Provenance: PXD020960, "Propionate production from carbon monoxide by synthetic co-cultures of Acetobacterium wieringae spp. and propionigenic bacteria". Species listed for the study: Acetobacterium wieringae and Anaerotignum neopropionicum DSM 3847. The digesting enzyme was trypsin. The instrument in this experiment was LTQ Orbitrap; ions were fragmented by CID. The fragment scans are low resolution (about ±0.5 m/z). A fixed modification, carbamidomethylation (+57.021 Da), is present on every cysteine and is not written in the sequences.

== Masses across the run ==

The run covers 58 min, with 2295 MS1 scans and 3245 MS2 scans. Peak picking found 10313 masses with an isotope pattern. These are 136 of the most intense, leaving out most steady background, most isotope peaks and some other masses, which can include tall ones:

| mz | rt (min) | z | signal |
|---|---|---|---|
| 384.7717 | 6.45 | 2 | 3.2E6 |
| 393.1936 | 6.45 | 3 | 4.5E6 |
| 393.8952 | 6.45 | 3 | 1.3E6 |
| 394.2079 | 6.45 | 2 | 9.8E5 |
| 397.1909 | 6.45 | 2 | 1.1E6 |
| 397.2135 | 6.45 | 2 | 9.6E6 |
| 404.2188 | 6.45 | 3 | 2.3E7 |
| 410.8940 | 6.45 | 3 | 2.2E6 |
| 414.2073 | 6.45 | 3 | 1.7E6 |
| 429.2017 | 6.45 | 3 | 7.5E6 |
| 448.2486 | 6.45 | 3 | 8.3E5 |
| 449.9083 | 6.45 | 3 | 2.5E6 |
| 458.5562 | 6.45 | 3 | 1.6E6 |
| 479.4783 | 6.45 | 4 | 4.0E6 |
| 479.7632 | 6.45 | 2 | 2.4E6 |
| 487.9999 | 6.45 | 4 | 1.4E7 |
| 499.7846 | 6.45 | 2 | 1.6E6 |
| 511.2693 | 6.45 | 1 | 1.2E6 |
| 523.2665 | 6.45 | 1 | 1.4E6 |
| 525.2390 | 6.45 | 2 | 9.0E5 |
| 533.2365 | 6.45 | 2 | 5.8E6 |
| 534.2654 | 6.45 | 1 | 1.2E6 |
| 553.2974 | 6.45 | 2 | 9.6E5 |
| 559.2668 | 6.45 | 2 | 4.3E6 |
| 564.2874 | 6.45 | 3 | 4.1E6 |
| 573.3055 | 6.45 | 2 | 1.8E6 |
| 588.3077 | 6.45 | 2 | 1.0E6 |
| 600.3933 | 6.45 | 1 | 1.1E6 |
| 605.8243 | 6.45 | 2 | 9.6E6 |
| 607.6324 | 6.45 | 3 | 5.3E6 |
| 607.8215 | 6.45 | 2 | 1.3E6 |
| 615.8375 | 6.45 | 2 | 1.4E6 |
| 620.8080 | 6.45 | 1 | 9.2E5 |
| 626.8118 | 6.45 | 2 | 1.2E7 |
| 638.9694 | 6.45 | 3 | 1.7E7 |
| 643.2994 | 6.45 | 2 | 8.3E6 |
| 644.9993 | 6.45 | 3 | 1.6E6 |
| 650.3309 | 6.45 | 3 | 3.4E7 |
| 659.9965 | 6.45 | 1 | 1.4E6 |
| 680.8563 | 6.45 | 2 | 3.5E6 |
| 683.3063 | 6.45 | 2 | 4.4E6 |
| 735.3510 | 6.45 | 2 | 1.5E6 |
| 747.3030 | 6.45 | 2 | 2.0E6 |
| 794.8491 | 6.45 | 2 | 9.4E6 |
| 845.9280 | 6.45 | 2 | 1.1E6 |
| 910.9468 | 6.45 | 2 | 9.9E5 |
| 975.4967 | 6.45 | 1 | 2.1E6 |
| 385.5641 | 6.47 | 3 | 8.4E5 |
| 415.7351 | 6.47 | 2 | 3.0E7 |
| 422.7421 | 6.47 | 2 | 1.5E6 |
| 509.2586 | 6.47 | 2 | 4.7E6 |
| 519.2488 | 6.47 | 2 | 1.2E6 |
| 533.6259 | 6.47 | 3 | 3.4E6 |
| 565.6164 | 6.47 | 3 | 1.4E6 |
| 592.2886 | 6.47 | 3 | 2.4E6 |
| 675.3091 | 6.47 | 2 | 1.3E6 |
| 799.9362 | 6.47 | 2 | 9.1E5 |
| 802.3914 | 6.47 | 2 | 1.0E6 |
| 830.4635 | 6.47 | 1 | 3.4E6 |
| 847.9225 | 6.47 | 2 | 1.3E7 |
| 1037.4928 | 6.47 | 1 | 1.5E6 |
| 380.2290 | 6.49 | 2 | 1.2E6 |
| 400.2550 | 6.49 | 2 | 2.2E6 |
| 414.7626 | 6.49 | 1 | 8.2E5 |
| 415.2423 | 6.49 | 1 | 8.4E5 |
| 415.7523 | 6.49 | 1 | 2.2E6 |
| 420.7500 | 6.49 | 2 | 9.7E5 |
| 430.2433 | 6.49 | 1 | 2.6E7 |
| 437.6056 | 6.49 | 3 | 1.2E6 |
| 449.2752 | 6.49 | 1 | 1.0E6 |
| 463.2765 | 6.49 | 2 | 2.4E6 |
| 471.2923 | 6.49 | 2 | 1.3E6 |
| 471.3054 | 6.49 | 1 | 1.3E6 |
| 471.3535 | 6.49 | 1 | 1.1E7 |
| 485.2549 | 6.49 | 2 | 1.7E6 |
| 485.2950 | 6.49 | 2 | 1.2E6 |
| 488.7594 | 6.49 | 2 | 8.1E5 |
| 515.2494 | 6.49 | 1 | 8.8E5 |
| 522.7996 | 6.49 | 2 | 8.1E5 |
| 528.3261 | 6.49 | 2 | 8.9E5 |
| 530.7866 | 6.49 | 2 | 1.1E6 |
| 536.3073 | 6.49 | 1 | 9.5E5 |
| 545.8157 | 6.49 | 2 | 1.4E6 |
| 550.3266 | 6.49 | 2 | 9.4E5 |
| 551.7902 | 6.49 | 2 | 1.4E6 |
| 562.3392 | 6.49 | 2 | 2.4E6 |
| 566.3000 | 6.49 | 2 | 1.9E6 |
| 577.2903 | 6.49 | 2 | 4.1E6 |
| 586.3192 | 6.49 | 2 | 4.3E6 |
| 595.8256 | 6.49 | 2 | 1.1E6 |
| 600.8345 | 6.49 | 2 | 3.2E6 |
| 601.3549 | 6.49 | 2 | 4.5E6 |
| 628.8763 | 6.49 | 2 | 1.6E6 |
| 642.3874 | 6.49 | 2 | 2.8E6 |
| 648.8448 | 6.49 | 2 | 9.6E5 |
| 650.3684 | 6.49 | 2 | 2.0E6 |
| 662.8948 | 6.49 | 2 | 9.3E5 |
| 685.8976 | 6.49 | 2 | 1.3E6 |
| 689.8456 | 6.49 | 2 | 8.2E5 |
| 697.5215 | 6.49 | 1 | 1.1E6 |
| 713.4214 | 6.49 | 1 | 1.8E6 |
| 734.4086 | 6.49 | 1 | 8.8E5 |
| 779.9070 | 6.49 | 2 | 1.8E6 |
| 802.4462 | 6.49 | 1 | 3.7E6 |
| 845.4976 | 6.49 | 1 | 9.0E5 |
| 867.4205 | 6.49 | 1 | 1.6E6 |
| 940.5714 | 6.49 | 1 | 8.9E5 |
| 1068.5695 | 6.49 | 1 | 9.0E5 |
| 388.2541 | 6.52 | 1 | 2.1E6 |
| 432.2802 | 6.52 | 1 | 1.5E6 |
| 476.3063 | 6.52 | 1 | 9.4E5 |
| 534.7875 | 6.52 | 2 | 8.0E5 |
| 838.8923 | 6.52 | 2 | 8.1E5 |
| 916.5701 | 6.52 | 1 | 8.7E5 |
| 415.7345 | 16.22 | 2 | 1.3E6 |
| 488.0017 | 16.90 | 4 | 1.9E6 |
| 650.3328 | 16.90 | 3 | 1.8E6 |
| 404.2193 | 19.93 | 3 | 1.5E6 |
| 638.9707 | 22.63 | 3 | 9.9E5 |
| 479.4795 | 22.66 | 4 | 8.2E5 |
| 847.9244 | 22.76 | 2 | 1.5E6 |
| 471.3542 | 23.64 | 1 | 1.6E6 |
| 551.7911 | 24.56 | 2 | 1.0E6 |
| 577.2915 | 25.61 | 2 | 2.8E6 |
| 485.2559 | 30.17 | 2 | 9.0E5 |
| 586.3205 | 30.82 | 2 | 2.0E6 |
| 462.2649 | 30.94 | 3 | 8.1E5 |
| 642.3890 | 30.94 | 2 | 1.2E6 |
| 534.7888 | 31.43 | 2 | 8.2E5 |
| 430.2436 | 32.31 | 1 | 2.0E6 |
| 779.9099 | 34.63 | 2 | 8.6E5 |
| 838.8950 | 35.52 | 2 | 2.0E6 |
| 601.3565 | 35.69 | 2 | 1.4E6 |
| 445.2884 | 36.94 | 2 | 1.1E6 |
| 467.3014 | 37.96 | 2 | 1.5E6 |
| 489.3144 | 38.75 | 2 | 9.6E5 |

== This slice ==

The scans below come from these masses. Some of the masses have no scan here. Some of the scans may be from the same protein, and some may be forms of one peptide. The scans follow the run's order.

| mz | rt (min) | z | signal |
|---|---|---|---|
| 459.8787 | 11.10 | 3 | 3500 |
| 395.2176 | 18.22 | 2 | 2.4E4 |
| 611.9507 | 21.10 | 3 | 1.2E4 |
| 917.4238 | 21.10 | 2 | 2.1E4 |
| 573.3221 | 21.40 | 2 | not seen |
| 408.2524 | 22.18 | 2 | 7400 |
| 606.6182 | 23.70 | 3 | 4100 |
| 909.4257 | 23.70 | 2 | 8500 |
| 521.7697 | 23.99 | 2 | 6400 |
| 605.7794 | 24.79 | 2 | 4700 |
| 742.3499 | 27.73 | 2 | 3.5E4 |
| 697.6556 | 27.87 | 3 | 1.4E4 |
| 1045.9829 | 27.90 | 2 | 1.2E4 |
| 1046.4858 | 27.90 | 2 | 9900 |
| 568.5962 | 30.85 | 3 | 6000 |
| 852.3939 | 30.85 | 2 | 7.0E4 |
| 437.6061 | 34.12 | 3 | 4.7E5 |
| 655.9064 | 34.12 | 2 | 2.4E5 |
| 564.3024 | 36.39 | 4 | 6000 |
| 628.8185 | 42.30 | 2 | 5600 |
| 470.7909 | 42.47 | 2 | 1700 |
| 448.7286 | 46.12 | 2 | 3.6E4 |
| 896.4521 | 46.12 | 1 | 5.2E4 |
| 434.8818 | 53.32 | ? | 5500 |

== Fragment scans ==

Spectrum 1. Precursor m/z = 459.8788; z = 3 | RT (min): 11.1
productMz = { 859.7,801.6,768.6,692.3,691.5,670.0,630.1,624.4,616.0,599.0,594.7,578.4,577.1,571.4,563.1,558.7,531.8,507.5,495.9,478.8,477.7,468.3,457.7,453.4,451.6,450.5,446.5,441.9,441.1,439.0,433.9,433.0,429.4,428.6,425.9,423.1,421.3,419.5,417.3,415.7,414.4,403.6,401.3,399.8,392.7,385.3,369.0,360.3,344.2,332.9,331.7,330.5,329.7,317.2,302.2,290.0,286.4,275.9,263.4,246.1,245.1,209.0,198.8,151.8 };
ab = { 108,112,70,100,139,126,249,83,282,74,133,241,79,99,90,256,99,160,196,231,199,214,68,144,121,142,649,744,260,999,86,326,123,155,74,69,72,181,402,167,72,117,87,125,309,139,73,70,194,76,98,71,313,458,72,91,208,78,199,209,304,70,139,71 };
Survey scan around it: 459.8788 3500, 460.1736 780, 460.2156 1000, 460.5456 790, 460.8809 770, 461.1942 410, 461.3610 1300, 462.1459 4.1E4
Fragment matches: 317.2 = y3; 446.5 = y4; 691.5 = y6; 616.0 = y12++; 344.2 = b7++; 401.3 = b8++; 421.3 = y8-H2O++; 245.1 = b2-H2O; 302.2 = b3-H2O
Candidates, best first:
1. M[Oxidation]DGKAPANMEAAR (98%)
From: Endo-1,4-beta-xylanase A (xynA1_1, A0A136WID8, Anaerotignum neopropionicum)

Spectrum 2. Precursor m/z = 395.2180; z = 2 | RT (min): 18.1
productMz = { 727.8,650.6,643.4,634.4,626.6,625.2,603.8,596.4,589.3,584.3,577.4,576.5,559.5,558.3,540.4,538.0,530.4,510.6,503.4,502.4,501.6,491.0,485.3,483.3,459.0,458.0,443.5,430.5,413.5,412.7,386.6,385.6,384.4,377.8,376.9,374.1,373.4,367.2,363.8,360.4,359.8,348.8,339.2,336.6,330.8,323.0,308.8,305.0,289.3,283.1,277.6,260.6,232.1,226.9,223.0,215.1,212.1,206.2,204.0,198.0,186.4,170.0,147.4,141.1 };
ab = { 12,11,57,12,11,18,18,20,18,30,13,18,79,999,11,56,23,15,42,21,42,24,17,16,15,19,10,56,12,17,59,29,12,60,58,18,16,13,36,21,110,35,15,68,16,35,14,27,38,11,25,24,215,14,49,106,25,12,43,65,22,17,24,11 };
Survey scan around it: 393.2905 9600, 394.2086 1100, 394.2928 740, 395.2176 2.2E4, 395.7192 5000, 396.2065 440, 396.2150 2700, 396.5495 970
Fragment matches: 558.3 = y6; 359.8 = y7++; 232.1 = b2; 289.3 = b3; 530.4 = b6; 643.4 = b7; 204.0 = a2
Candidates, best first:
1. ACGAGLIK (99%)
From: Endo-1,4-beta-xylanase A (xynA1_1, A0A136WID8, Anaerotignum neopropionicum)

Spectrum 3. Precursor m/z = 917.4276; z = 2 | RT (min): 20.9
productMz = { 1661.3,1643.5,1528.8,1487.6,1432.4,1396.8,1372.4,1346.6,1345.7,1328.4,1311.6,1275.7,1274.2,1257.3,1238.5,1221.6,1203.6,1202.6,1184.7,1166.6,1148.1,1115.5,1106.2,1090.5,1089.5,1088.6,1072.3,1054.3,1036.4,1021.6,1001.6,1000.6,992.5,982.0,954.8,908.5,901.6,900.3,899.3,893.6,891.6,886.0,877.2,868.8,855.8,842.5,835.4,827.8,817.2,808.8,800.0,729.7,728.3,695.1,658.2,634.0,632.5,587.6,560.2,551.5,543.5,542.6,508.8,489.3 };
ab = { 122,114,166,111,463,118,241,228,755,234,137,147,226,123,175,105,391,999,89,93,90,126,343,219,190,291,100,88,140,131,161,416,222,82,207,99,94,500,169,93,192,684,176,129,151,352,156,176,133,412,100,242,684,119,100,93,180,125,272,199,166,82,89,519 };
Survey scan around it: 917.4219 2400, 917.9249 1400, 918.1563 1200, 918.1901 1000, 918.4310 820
Fragment matches: 489.3 = y4; 560.2 = y5; 728.3 = y7; 842.5 = y8; 1000.6 = y10; 1115.5 = y11; 1202.6 = y12; 1372.4 = y14; 808.8 = y16++; 632.5 = b6; 992.5 = b10; 1106.2 = b11; 1345.7 = b14; 1432.4 = b15; 817.2 = b8-NH3; 1328.4 = b14-NH3; 908.5 = parent-H2O++; 1001.6 = y10 isotope; 1346.6 = b14 isotope
Candidates, best first:
1. AM[Oxidation]ENGISDGTNPAASINR (99%)
From: Endo-1,4-beta-xylanase A (xynA1_1, A0A136WID8, Anaerotignum neopropionicum)

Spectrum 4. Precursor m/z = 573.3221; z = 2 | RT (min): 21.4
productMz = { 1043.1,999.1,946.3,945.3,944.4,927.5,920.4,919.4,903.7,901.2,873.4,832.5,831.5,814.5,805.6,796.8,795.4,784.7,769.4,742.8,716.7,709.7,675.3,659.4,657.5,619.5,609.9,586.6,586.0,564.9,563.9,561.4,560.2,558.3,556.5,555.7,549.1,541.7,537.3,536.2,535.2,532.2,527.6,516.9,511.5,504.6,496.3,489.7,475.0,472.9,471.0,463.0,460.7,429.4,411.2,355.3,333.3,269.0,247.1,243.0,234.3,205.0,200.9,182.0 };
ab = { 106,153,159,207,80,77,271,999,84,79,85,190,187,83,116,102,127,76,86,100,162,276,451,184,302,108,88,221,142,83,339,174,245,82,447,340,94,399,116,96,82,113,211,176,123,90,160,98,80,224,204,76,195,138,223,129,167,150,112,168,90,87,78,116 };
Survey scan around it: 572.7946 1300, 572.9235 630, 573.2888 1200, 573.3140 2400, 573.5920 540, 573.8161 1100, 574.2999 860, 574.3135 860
Fragment matches: 234.3 = y2; 333.3 = y3; 586.6 = y6; 657.5 = y7; 919.4 = y9; 516.9 = y10++; 560.2 = b5; 563.9 = parent-H2O++; 920.4 = y9 isotope
Candidates, best first:
1. LIDM[Oxidation]APGVVSK (65%)
From: Sporulation protein YtfJ (CLNEO_00590, A0A136WHP0, Anaerotignum neopropionicum), if the peptide is right

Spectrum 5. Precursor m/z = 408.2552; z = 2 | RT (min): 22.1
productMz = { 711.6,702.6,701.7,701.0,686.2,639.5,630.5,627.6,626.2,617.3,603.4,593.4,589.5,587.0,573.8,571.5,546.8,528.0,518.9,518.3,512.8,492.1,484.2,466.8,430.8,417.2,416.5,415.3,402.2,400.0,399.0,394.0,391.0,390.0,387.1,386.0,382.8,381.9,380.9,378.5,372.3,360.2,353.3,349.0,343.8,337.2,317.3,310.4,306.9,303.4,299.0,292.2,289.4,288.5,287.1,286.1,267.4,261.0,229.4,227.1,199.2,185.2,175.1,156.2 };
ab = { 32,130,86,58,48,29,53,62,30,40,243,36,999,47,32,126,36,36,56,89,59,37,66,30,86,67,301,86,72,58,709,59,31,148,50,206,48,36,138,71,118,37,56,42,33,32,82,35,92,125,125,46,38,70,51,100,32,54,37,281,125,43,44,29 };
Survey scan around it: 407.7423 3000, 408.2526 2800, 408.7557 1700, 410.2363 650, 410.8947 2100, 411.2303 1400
Fragment matches: 175.1 = y1; 417.2 = y3; 518.3 = y4; 589.5 = y5; 702.6 = y6; 227.1 = b2; 199.2 = a2
Candidates, best first:
1. IIATELR (98%)
From: Flagellin N-terminal domain-containing protein (FXB42_08720, A0A5D0WQ52, Acetobacterium wieringae)

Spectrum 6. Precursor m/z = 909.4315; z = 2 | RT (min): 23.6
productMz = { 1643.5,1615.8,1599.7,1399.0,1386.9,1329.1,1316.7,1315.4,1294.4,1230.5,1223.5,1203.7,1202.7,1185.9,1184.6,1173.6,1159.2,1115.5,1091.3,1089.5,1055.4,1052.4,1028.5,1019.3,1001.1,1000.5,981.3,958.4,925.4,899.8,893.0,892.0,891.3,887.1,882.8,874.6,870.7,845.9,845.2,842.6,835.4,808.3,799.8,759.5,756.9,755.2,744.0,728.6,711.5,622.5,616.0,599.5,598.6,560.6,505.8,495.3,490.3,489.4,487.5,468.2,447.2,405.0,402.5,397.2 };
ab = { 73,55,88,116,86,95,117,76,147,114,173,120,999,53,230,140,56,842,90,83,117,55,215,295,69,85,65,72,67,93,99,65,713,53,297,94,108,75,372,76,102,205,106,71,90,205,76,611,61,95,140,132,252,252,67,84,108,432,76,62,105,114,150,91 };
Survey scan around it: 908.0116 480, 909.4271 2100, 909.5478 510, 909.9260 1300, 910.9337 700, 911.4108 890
Relative to scan 3, this peptide measures about 15.99 Da lighter. Recurring here: scan 3's y4, y5, y7, y8, y10, y11 and y12.
Fragment matches: 402.5 = y3; 489.4 = y4; 560.6 = y5; 728.6 = y7; 842.6 = y8; 1000.5 = y10; 1115.5 = y11; 1202.7 = y12; 744.0 = y15++; 711.5 = y7-NH3; 925.4 = y9-H2O; 598.6 = b6-H2O; 958.4 = b10-H2O; 490.3 = y4 isotope; 1203.7 = y12 isotope
Candidates, best first:
1. AMENGISDGTNPAASINR (99%)
From: Endo-1,4-beta-xylanase A (xynA1_1, A0A136WID8, Anaerotignum neopropionicum)

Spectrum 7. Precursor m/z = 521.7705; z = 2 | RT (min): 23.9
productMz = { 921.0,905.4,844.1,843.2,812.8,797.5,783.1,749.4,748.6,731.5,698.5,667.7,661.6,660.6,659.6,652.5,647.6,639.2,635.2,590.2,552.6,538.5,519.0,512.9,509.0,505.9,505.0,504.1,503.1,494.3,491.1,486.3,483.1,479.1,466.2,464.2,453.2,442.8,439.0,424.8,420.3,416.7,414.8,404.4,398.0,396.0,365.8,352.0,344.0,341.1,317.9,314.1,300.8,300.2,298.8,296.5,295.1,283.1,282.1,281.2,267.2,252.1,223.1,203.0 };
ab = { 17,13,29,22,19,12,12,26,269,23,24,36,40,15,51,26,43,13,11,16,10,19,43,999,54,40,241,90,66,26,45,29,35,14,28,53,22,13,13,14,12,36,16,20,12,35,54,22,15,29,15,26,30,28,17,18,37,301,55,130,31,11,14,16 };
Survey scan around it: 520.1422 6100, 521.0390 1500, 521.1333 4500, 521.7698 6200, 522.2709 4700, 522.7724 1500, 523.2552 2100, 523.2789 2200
Fragment matches: 748.6 = y7; 295.1 = b2; 396.0 = b3; 453.2 = b4; 486.3 = y4-NH3; 267.2 = a2; 512.9 = parent-H2O++
Candidates, best first:
1. FFTGSVTQR (65%)
From: Universal stress protein (teaD, A0A1F2PIF8, Acetobacterium wieringae), if the peptide is right

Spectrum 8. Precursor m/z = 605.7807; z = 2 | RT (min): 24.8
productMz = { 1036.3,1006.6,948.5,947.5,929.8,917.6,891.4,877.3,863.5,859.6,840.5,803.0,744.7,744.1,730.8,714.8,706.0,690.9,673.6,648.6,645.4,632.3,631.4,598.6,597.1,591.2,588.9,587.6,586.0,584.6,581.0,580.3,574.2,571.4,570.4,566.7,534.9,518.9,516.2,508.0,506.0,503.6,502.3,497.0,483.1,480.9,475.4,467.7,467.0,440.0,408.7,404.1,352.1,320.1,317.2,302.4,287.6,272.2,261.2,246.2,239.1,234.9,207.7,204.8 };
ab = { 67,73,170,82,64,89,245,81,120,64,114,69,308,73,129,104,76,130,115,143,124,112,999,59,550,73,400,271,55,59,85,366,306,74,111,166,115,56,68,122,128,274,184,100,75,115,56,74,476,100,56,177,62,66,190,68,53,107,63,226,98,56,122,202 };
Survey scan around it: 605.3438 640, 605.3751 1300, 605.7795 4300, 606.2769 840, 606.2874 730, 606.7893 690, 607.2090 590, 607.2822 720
Fragment matches: 246.2 = y2; 317.2 = y3; 502.3 = y5; 631.4 = y6; 744.7 = y7; 891.4 = y8; 1006.6 = y9; 320.1 = b3; 467.0 = b4; 580.3 = b5; 1036.3 = b10; 877.3 = b8-NH3; 947.5 = b9-H2O; 948.5 = b9-NH3; 597.1 = parent-H2O++; 632.3 = y6 isotope
Candidates, best first:
1. M[Oxidation]GDFIENAAAR (98%)
From: Dinitrogenase iron-molybdenum cofactor biosynthesis protein (FXB42_03165, A0A5D0WUY9, Acetobacterium wieringae)

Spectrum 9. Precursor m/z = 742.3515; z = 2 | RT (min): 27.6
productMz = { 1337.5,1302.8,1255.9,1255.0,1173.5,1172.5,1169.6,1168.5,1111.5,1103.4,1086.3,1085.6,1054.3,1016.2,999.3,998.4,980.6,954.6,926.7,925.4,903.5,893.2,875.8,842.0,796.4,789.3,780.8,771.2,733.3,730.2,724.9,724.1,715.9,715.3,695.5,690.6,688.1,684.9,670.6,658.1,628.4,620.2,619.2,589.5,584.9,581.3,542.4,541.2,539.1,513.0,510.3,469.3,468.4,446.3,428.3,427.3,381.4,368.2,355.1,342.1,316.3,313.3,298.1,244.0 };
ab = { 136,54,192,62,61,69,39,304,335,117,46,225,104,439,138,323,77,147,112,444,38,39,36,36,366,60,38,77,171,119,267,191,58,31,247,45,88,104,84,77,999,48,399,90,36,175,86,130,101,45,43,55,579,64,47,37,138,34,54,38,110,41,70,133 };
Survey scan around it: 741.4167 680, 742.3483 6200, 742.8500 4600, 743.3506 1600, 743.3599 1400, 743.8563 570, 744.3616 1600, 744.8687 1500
Fragment matches: 381.4 = y3; 468.4 = y4; 581.3 = y5; 695.5 = y6; 796.4 = y7; 925.4 = y8; 1054.3 = y9; 1111.5 = y10; 1168.5 = y11; 584.9 = y11++; 628.4 = y12++; 684.9 = y13++; 316.3 = b3; 688.1 = b7; 789.3 = b8; 903.5 = b9; 1016.2 = b10; 1103.4 = b11; 1337.5 = b13; 619.2 = y12-H2O++; 298.1 = b3-H2O; 355.1 = b4-H2O; 541.2 = b6-H2O; 771.2 = b8-H2O; 998.4 = b10-H2O; 1085.6 = b11-H2O; 1172.5 = b12-H2O; 733.3 = parent-H2O++; 469.3 = y4 isotope; 999.3 = b10-H2O isotope; 1169.6 = y11 isotope
Candidates, best first:
1. DLSGGEETNISSFK (99%)
From: Endo-1,4-beta-xylanase A (xynA1_1, A0A136WID8, Anaerotignum neopropionicum)

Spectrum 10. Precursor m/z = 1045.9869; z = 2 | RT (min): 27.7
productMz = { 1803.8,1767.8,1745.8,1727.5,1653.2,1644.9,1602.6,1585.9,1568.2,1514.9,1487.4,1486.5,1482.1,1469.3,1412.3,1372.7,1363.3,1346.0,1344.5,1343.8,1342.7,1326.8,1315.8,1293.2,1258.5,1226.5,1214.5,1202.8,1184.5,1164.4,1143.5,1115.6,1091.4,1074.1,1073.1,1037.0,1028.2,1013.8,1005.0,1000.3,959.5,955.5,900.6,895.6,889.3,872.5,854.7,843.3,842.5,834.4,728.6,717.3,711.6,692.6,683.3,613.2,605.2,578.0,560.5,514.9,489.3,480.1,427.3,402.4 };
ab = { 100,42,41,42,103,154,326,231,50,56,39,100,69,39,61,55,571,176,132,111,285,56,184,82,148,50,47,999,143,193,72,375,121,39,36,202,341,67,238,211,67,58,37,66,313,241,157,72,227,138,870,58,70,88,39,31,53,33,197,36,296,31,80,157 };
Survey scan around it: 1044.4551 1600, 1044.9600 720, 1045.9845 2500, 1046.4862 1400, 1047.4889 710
Against scan 3, the neutral mass is about 257.12 Da heavier. Shared peaks include that scan's y4, y5, y7, y8, y10, y11, y12 and y14. Moved by the same mass: that scan's b6 to 889.3 (b8 here), b14 to 1602.6 (b16 here).
Fragment matches: 402.4 = y3; 489.3 = y4; 560.5 = y5; 728.6 = y7; 842.5 = y8; 1000.3 = y10; 1115.6 = y11; 1202.8 = y12; 1315.8 = y13; 1372.7 = y14; 605.2 = b5; 889.3 = b8; 1091.4 = b10; 1602.6 = b16; 711.6 = y7-NH3; 1184.5 = y12-H2O; 1745.8 = y17-NH3; 872.5 = b8-NH3; 959.5 = b9-NH3; 1037.0 = parent-H2O++
Candidates, best first:
1. AWAM[Oxidation]ENGISDGTNPAASINR (98%)
From: Endo-1,4-beta-xylanase A (xynA1_1, A0A136WID8, Anaerotignum neopropionicum)

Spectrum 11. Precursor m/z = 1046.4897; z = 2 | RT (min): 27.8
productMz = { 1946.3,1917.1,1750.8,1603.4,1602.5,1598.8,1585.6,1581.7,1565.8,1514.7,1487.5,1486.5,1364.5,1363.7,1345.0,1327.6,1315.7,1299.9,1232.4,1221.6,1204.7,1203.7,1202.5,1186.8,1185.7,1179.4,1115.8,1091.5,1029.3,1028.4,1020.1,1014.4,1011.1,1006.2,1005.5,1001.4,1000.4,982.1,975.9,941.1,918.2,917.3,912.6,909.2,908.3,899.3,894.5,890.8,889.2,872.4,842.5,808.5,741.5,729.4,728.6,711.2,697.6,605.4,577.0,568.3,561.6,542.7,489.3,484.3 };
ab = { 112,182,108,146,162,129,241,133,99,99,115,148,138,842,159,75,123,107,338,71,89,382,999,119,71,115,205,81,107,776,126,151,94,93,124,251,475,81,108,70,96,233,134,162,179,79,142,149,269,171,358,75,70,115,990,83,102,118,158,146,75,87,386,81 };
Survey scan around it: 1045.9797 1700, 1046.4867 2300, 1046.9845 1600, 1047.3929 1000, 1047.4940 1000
Fragment matches: 489.3 = y4; 728.6 = y7; 842.5 = y8; 1000.4 = y10; 1115.8 = y11; 1202.5 = y12; 1315.7 = y13; 808.5 = y16++; 605.4 = b5; 889.2 = b8; 1091.5 = b10; 1363.7 = b13; 1602.5 = b16; 1917.1 = b19; 1185.7 = y12-NH3; 1598.8 = y16-NH3; 872.4 = b8-NH3; 1514.7 = b15-NH3; 1585.6 = b16-NH3; 1221.6 = a12; 729.4 = y7 isotope; 1001.4 = y10 isotope; 1203.7 = y12 isotope; 1603.4 = b16 isotope
Candidates, best first:
1. AWAM[Oxidation]ENGISDGTNPAASINR selected as M+1 (95%)
2. AW[Oxidation]AMENGISDGTNPAASINR selected as M+1 (5%)
Same sequence; the site is what is uncertain.
From: Endo-1,4-beta-xylanase A (xynA1_1, A0A136WID8, Anaerotignum neopropionicum)

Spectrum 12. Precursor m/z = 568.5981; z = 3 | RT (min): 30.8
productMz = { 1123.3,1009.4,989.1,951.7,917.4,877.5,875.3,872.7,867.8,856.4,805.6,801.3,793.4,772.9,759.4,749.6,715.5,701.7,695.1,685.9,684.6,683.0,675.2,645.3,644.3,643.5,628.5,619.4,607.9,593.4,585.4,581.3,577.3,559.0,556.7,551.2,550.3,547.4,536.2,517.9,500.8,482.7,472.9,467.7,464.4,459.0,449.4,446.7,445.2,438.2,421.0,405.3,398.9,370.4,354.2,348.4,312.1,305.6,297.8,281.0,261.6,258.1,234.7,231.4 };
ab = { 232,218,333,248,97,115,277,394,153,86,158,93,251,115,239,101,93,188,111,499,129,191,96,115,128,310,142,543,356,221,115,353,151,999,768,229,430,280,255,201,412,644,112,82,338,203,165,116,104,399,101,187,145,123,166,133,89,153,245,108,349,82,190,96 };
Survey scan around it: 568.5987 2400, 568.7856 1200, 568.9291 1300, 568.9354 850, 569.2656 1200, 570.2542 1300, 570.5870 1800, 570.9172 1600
Compared with scan 9, the neutral mass is about 220.08 Da heavier. The peaks in common include that scan's y5 and y12++. Shifted by that mass: that scan's b3 to 536.2 (b5 here), b8 to 1009.4 (b10 here), b9 to 1123.3 (b11 here).
Fragment matches: 234.7 = y4++; 581.3 = y5; 348.4 = y6++; 398.9 = y7++; 556.7 = y10++; 628.5 = y12++; 536.2 = b5; 593.4 = b6; 1009.4 = b10; 1123.3 = b11
Candidates, best first:
1. GYDLSGGEETNISSFK (95%)
From: Endo-1,4-beta-xylanase A (xynA1_1, A0A136WID8, Anaerotignum neopropionicum)

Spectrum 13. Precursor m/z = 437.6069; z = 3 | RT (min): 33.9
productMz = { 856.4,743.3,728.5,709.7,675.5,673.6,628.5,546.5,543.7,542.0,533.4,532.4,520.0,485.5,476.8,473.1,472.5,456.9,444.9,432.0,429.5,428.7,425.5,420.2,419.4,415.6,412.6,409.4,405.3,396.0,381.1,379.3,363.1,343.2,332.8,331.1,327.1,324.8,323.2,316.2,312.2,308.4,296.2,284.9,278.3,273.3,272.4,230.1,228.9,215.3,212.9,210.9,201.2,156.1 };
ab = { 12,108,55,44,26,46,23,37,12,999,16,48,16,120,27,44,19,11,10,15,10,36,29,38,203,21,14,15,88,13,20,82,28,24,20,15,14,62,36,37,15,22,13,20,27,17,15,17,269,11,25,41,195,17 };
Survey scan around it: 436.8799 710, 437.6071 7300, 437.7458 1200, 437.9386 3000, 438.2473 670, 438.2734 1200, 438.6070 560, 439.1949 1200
Fragment matches: 405.3 = y3; 316.2 = y5++; 728.5 = y6; 485.5 = y8++; 542.0 = y9++; 201.2 = a2
Candidates, best first:
1. DIIIKPIITER (95%)
From: Large ribosomal subunit protein uL23 (rplW, A0A5D0WNH1, Acetobacterium wieringae)

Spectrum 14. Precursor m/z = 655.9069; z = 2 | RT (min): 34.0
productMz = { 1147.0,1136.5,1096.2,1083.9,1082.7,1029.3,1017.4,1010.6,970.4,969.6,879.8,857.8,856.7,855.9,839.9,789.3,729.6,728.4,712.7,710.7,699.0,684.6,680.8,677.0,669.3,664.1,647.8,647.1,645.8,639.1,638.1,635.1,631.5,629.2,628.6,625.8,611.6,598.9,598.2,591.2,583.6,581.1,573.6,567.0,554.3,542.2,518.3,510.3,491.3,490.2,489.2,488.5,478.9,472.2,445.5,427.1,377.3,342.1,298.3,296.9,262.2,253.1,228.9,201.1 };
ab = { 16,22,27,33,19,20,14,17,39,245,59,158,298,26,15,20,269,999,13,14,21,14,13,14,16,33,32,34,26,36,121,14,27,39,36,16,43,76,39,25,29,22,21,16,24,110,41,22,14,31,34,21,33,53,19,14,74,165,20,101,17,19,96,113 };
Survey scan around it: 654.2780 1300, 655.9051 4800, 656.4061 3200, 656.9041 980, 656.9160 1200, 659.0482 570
Fragment matches: 518.3 = y4; 631.5 = y5; 728.4 = y6; 856.7 = y7; 969.6 = y8; 542.2 = y9++; 228.9 = b2; 342.1 = b3; 201.1 = a2; 729.6 = y6 isotope; 857.8 = y7 isotope
Candidates, best first:
1. DIIIKPIITER (99%)
From: Large ribosomal subunit protein uL23 (rplW, A0A5D0WNH1, Acetobacterium wieringae)

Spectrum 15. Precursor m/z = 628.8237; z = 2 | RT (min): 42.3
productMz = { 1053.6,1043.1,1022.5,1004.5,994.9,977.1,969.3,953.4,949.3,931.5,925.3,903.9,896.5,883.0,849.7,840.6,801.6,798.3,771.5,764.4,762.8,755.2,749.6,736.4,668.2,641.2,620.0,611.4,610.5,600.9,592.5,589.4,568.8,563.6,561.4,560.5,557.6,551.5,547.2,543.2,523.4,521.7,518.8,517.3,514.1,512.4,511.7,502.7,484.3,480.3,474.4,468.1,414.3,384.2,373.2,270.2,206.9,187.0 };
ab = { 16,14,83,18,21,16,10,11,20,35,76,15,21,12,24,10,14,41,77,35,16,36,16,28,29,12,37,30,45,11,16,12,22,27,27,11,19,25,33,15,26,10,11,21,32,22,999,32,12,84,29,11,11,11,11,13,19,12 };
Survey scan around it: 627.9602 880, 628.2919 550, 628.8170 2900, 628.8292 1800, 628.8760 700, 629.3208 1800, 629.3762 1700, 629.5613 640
Fragment matches: 668.2 = y6; 755.2 = y7; 925.3 = y9; 1022.5 = y10; 511.7 = y10++; 736.4 = b7; 474.4 = a5; 620.0 = parent-H2O++
Candidates, best first:
1. SFPGLSFIGM[Oxidation]GK (99%)
From: Flagellin N-terminal domain-containing protein (FXB42_08720, A0A5D0WQ52, Acetobacterium wieringae)

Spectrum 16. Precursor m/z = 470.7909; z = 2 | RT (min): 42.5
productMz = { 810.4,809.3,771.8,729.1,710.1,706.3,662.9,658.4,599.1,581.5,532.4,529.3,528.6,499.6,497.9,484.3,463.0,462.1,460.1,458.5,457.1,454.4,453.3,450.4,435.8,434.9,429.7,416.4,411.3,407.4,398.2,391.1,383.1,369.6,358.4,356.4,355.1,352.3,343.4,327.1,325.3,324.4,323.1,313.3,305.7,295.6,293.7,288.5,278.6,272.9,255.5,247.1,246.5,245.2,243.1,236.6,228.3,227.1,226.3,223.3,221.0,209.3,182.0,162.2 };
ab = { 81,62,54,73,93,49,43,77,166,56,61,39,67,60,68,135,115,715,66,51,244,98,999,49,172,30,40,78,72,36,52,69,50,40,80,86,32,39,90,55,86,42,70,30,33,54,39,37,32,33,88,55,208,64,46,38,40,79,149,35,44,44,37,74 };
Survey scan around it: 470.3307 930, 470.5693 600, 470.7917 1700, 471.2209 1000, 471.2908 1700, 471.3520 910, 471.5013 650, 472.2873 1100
Fragment matches: 457.1 = y4; 484.3 = b5; 462.1 = parent-H2O++
Candidates, best first:
1. IVSLAPEVL (50%)
From: Large ribosomal subunit protein uL14 (rplN, A0A1F2PKH7, Acetobacterium wieringae), if the peptide is right

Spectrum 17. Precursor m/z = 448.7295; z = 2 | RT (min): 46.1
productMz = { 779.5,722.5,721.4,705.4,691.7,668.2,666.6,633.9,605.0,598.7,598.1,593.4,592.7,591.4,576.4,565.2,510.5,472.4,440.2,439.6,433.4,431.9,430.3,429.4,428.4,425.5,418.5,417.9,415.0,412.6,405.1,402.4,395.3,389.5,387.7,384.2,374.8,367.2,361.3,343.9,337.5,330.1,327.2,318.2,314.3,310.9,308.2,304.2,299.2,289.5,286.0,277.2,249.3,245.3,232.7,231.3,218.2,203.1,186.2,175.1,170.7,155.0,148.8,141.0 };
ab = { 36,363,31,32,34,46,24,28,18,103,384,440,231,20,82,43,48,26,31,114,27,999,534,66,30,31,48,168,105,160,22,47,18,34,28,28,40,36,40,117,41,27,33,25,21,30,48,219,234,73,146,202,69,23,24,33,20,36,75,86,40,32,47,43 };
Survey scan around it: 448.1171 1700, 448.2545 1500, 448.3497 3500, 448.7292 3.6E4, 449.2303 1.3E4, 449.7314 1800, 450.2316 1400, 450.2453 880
Fragment matches: 175.1 = y2; 304.2 = y3; 598.1 = y5; 299.2 = b3; 593.4 = b5; 722.5 = b6; 779.5 = b7; 576.4 = b5-NH3; 705.4 = b6-NH3; 439.6 = parent-H2O++
Candidates, best first:
1. GIQFFEGV (95%)
From: Large ribosomal subunit protein uL23 (rplW, A0A5D0WNH1, Acetobacterium wieringae)

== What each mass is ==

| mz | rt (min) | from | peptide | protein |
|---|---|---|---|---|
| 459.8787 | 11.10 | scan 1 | M[Oxidation]DGKAPANMEAAR | Endo-1,4-beta-xylanase A (A0A136WID8) |
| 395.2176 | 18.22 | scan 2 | ACGAGLIK | Endo-1,4-beta-xylanase A (A0A136WID8) |
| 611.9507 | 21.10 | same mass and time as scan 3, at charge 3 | AM[Oxidation]ENGISDGTNPAASINR | Endo-1,4-beta-xylanase A (A0A136WID8) |
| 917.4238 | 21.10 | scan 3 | AM[Oxidation]ENGISDGTNPAASINR | Endo-1,4-beta-xylanase A (A0A136WID8) |
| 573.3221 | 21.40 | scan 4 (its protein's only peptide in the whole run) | LIDM[Oxidation]APGVVSK (uncertain) | Sporulation protein YtfJ (A0A136WHP0), if the peptide is right (rests on one peptide) |
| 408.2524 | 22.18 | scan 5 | IIATELR | Flagellin N-terminal domain-containing protein (A0A5D0WQ52) |
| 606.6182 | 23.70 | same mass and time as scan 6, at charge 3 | AMENGISDGTNPAASINR | Endo-1,4-beta-xylanase A (A0A136WID8) |
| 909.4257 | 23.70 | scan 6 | AMENGISDGTNPAASINR | Endo-1,4-beta-xylanase A (A0A136WID8) |
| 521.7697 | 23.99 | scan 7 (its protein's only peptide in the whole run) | FFTGSVTQR (uncertain) | teaD, if the peptide is right (rests on one peptide) |
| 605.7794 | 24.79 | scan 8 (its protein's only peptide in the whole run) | M[Oxidation]GDFIENAAAR | Dinitrogenase iron-molybdenum cofactor biosynthesis protein (A0A5D0WUY9) (rests on one peptide) |
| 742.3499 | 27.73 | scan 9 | DLSGGEETNISSFK | Endo-1,4-beta-xylanase A (A0A136WID8) |
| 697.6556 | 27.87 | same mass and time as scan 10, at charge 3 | AWAM[Oxidation]ENGISDGTNPAASINR | Endo-1,4-beta-xylanase A (A0A136WID8) |
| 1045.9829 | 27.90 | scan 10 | AWAM[Oxidation]ENGISDGTNPAASINR | Endo-1,4-beta-xylanase A (A0A136WID8) |
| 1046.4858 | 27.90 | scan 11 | AWAM[Oxidation]ENGISDGTNPAASINR selected as M+1 (site uncertain) | Endo-1,4-beta-xylanase A (A0A136WID8) |
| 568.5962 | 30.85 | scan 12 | GYDLSGGEETNISSFK | Endo-1,4-beta-xylanase A (A0A136WID8) |
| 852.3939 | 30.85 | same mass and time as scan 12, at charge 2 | GYDLSGGEETNISSFK | Endo-1,4-beta-xylanase A (A0A136WID8) |
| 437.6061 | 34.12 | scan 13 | DIIIKPIITER | rplW |
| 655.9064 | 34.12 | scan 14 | DIIIKPIITER | rplW |
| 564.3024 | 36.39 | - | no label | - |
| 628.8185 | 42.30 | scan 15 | SFPGLSFIGM[Oxidation]GK | Flagellin N-terminal domain-containing protein (A0A5D0WQ52) |
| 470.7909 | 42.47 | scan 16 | IVSLAPEVL (uncertain) | rplN, if the peptide is right |
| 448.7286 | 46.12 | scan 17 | GIQFFEGV | rplW |
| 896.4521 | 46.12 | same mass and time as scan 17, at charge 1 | GIQFFEGV | rplW |
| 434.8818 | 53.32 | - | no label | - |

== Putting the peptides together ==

- Scans 1, 2, 3, 6, 9, 10, 11 and 12: 6 peptides of Endo-1,4-beta-xylanase A (xynA1_1, A0A136WID8, Anaerotignum neopropionicum). These scans cover residues 1400-1432, 1447-1462 and 1478-1485 of its 1515 residues.
- Scans 5 and 15: 2 peptides of Flagellin N-terminal domain-containing protein (FXB42_08720, A0A5D0WQ52, Acetobacterium wieringae). These scans cover residues 109-115 and 202-213 of its 338 residues.
- Scans 13, 14 and 17: 2 peptides of Large ribosomal subunit protein uL23 (rplW, A0A5D0WNH1, Acetobacterium wieringae). These scans cover residues 6-16 and 89-96 of its 96 residues.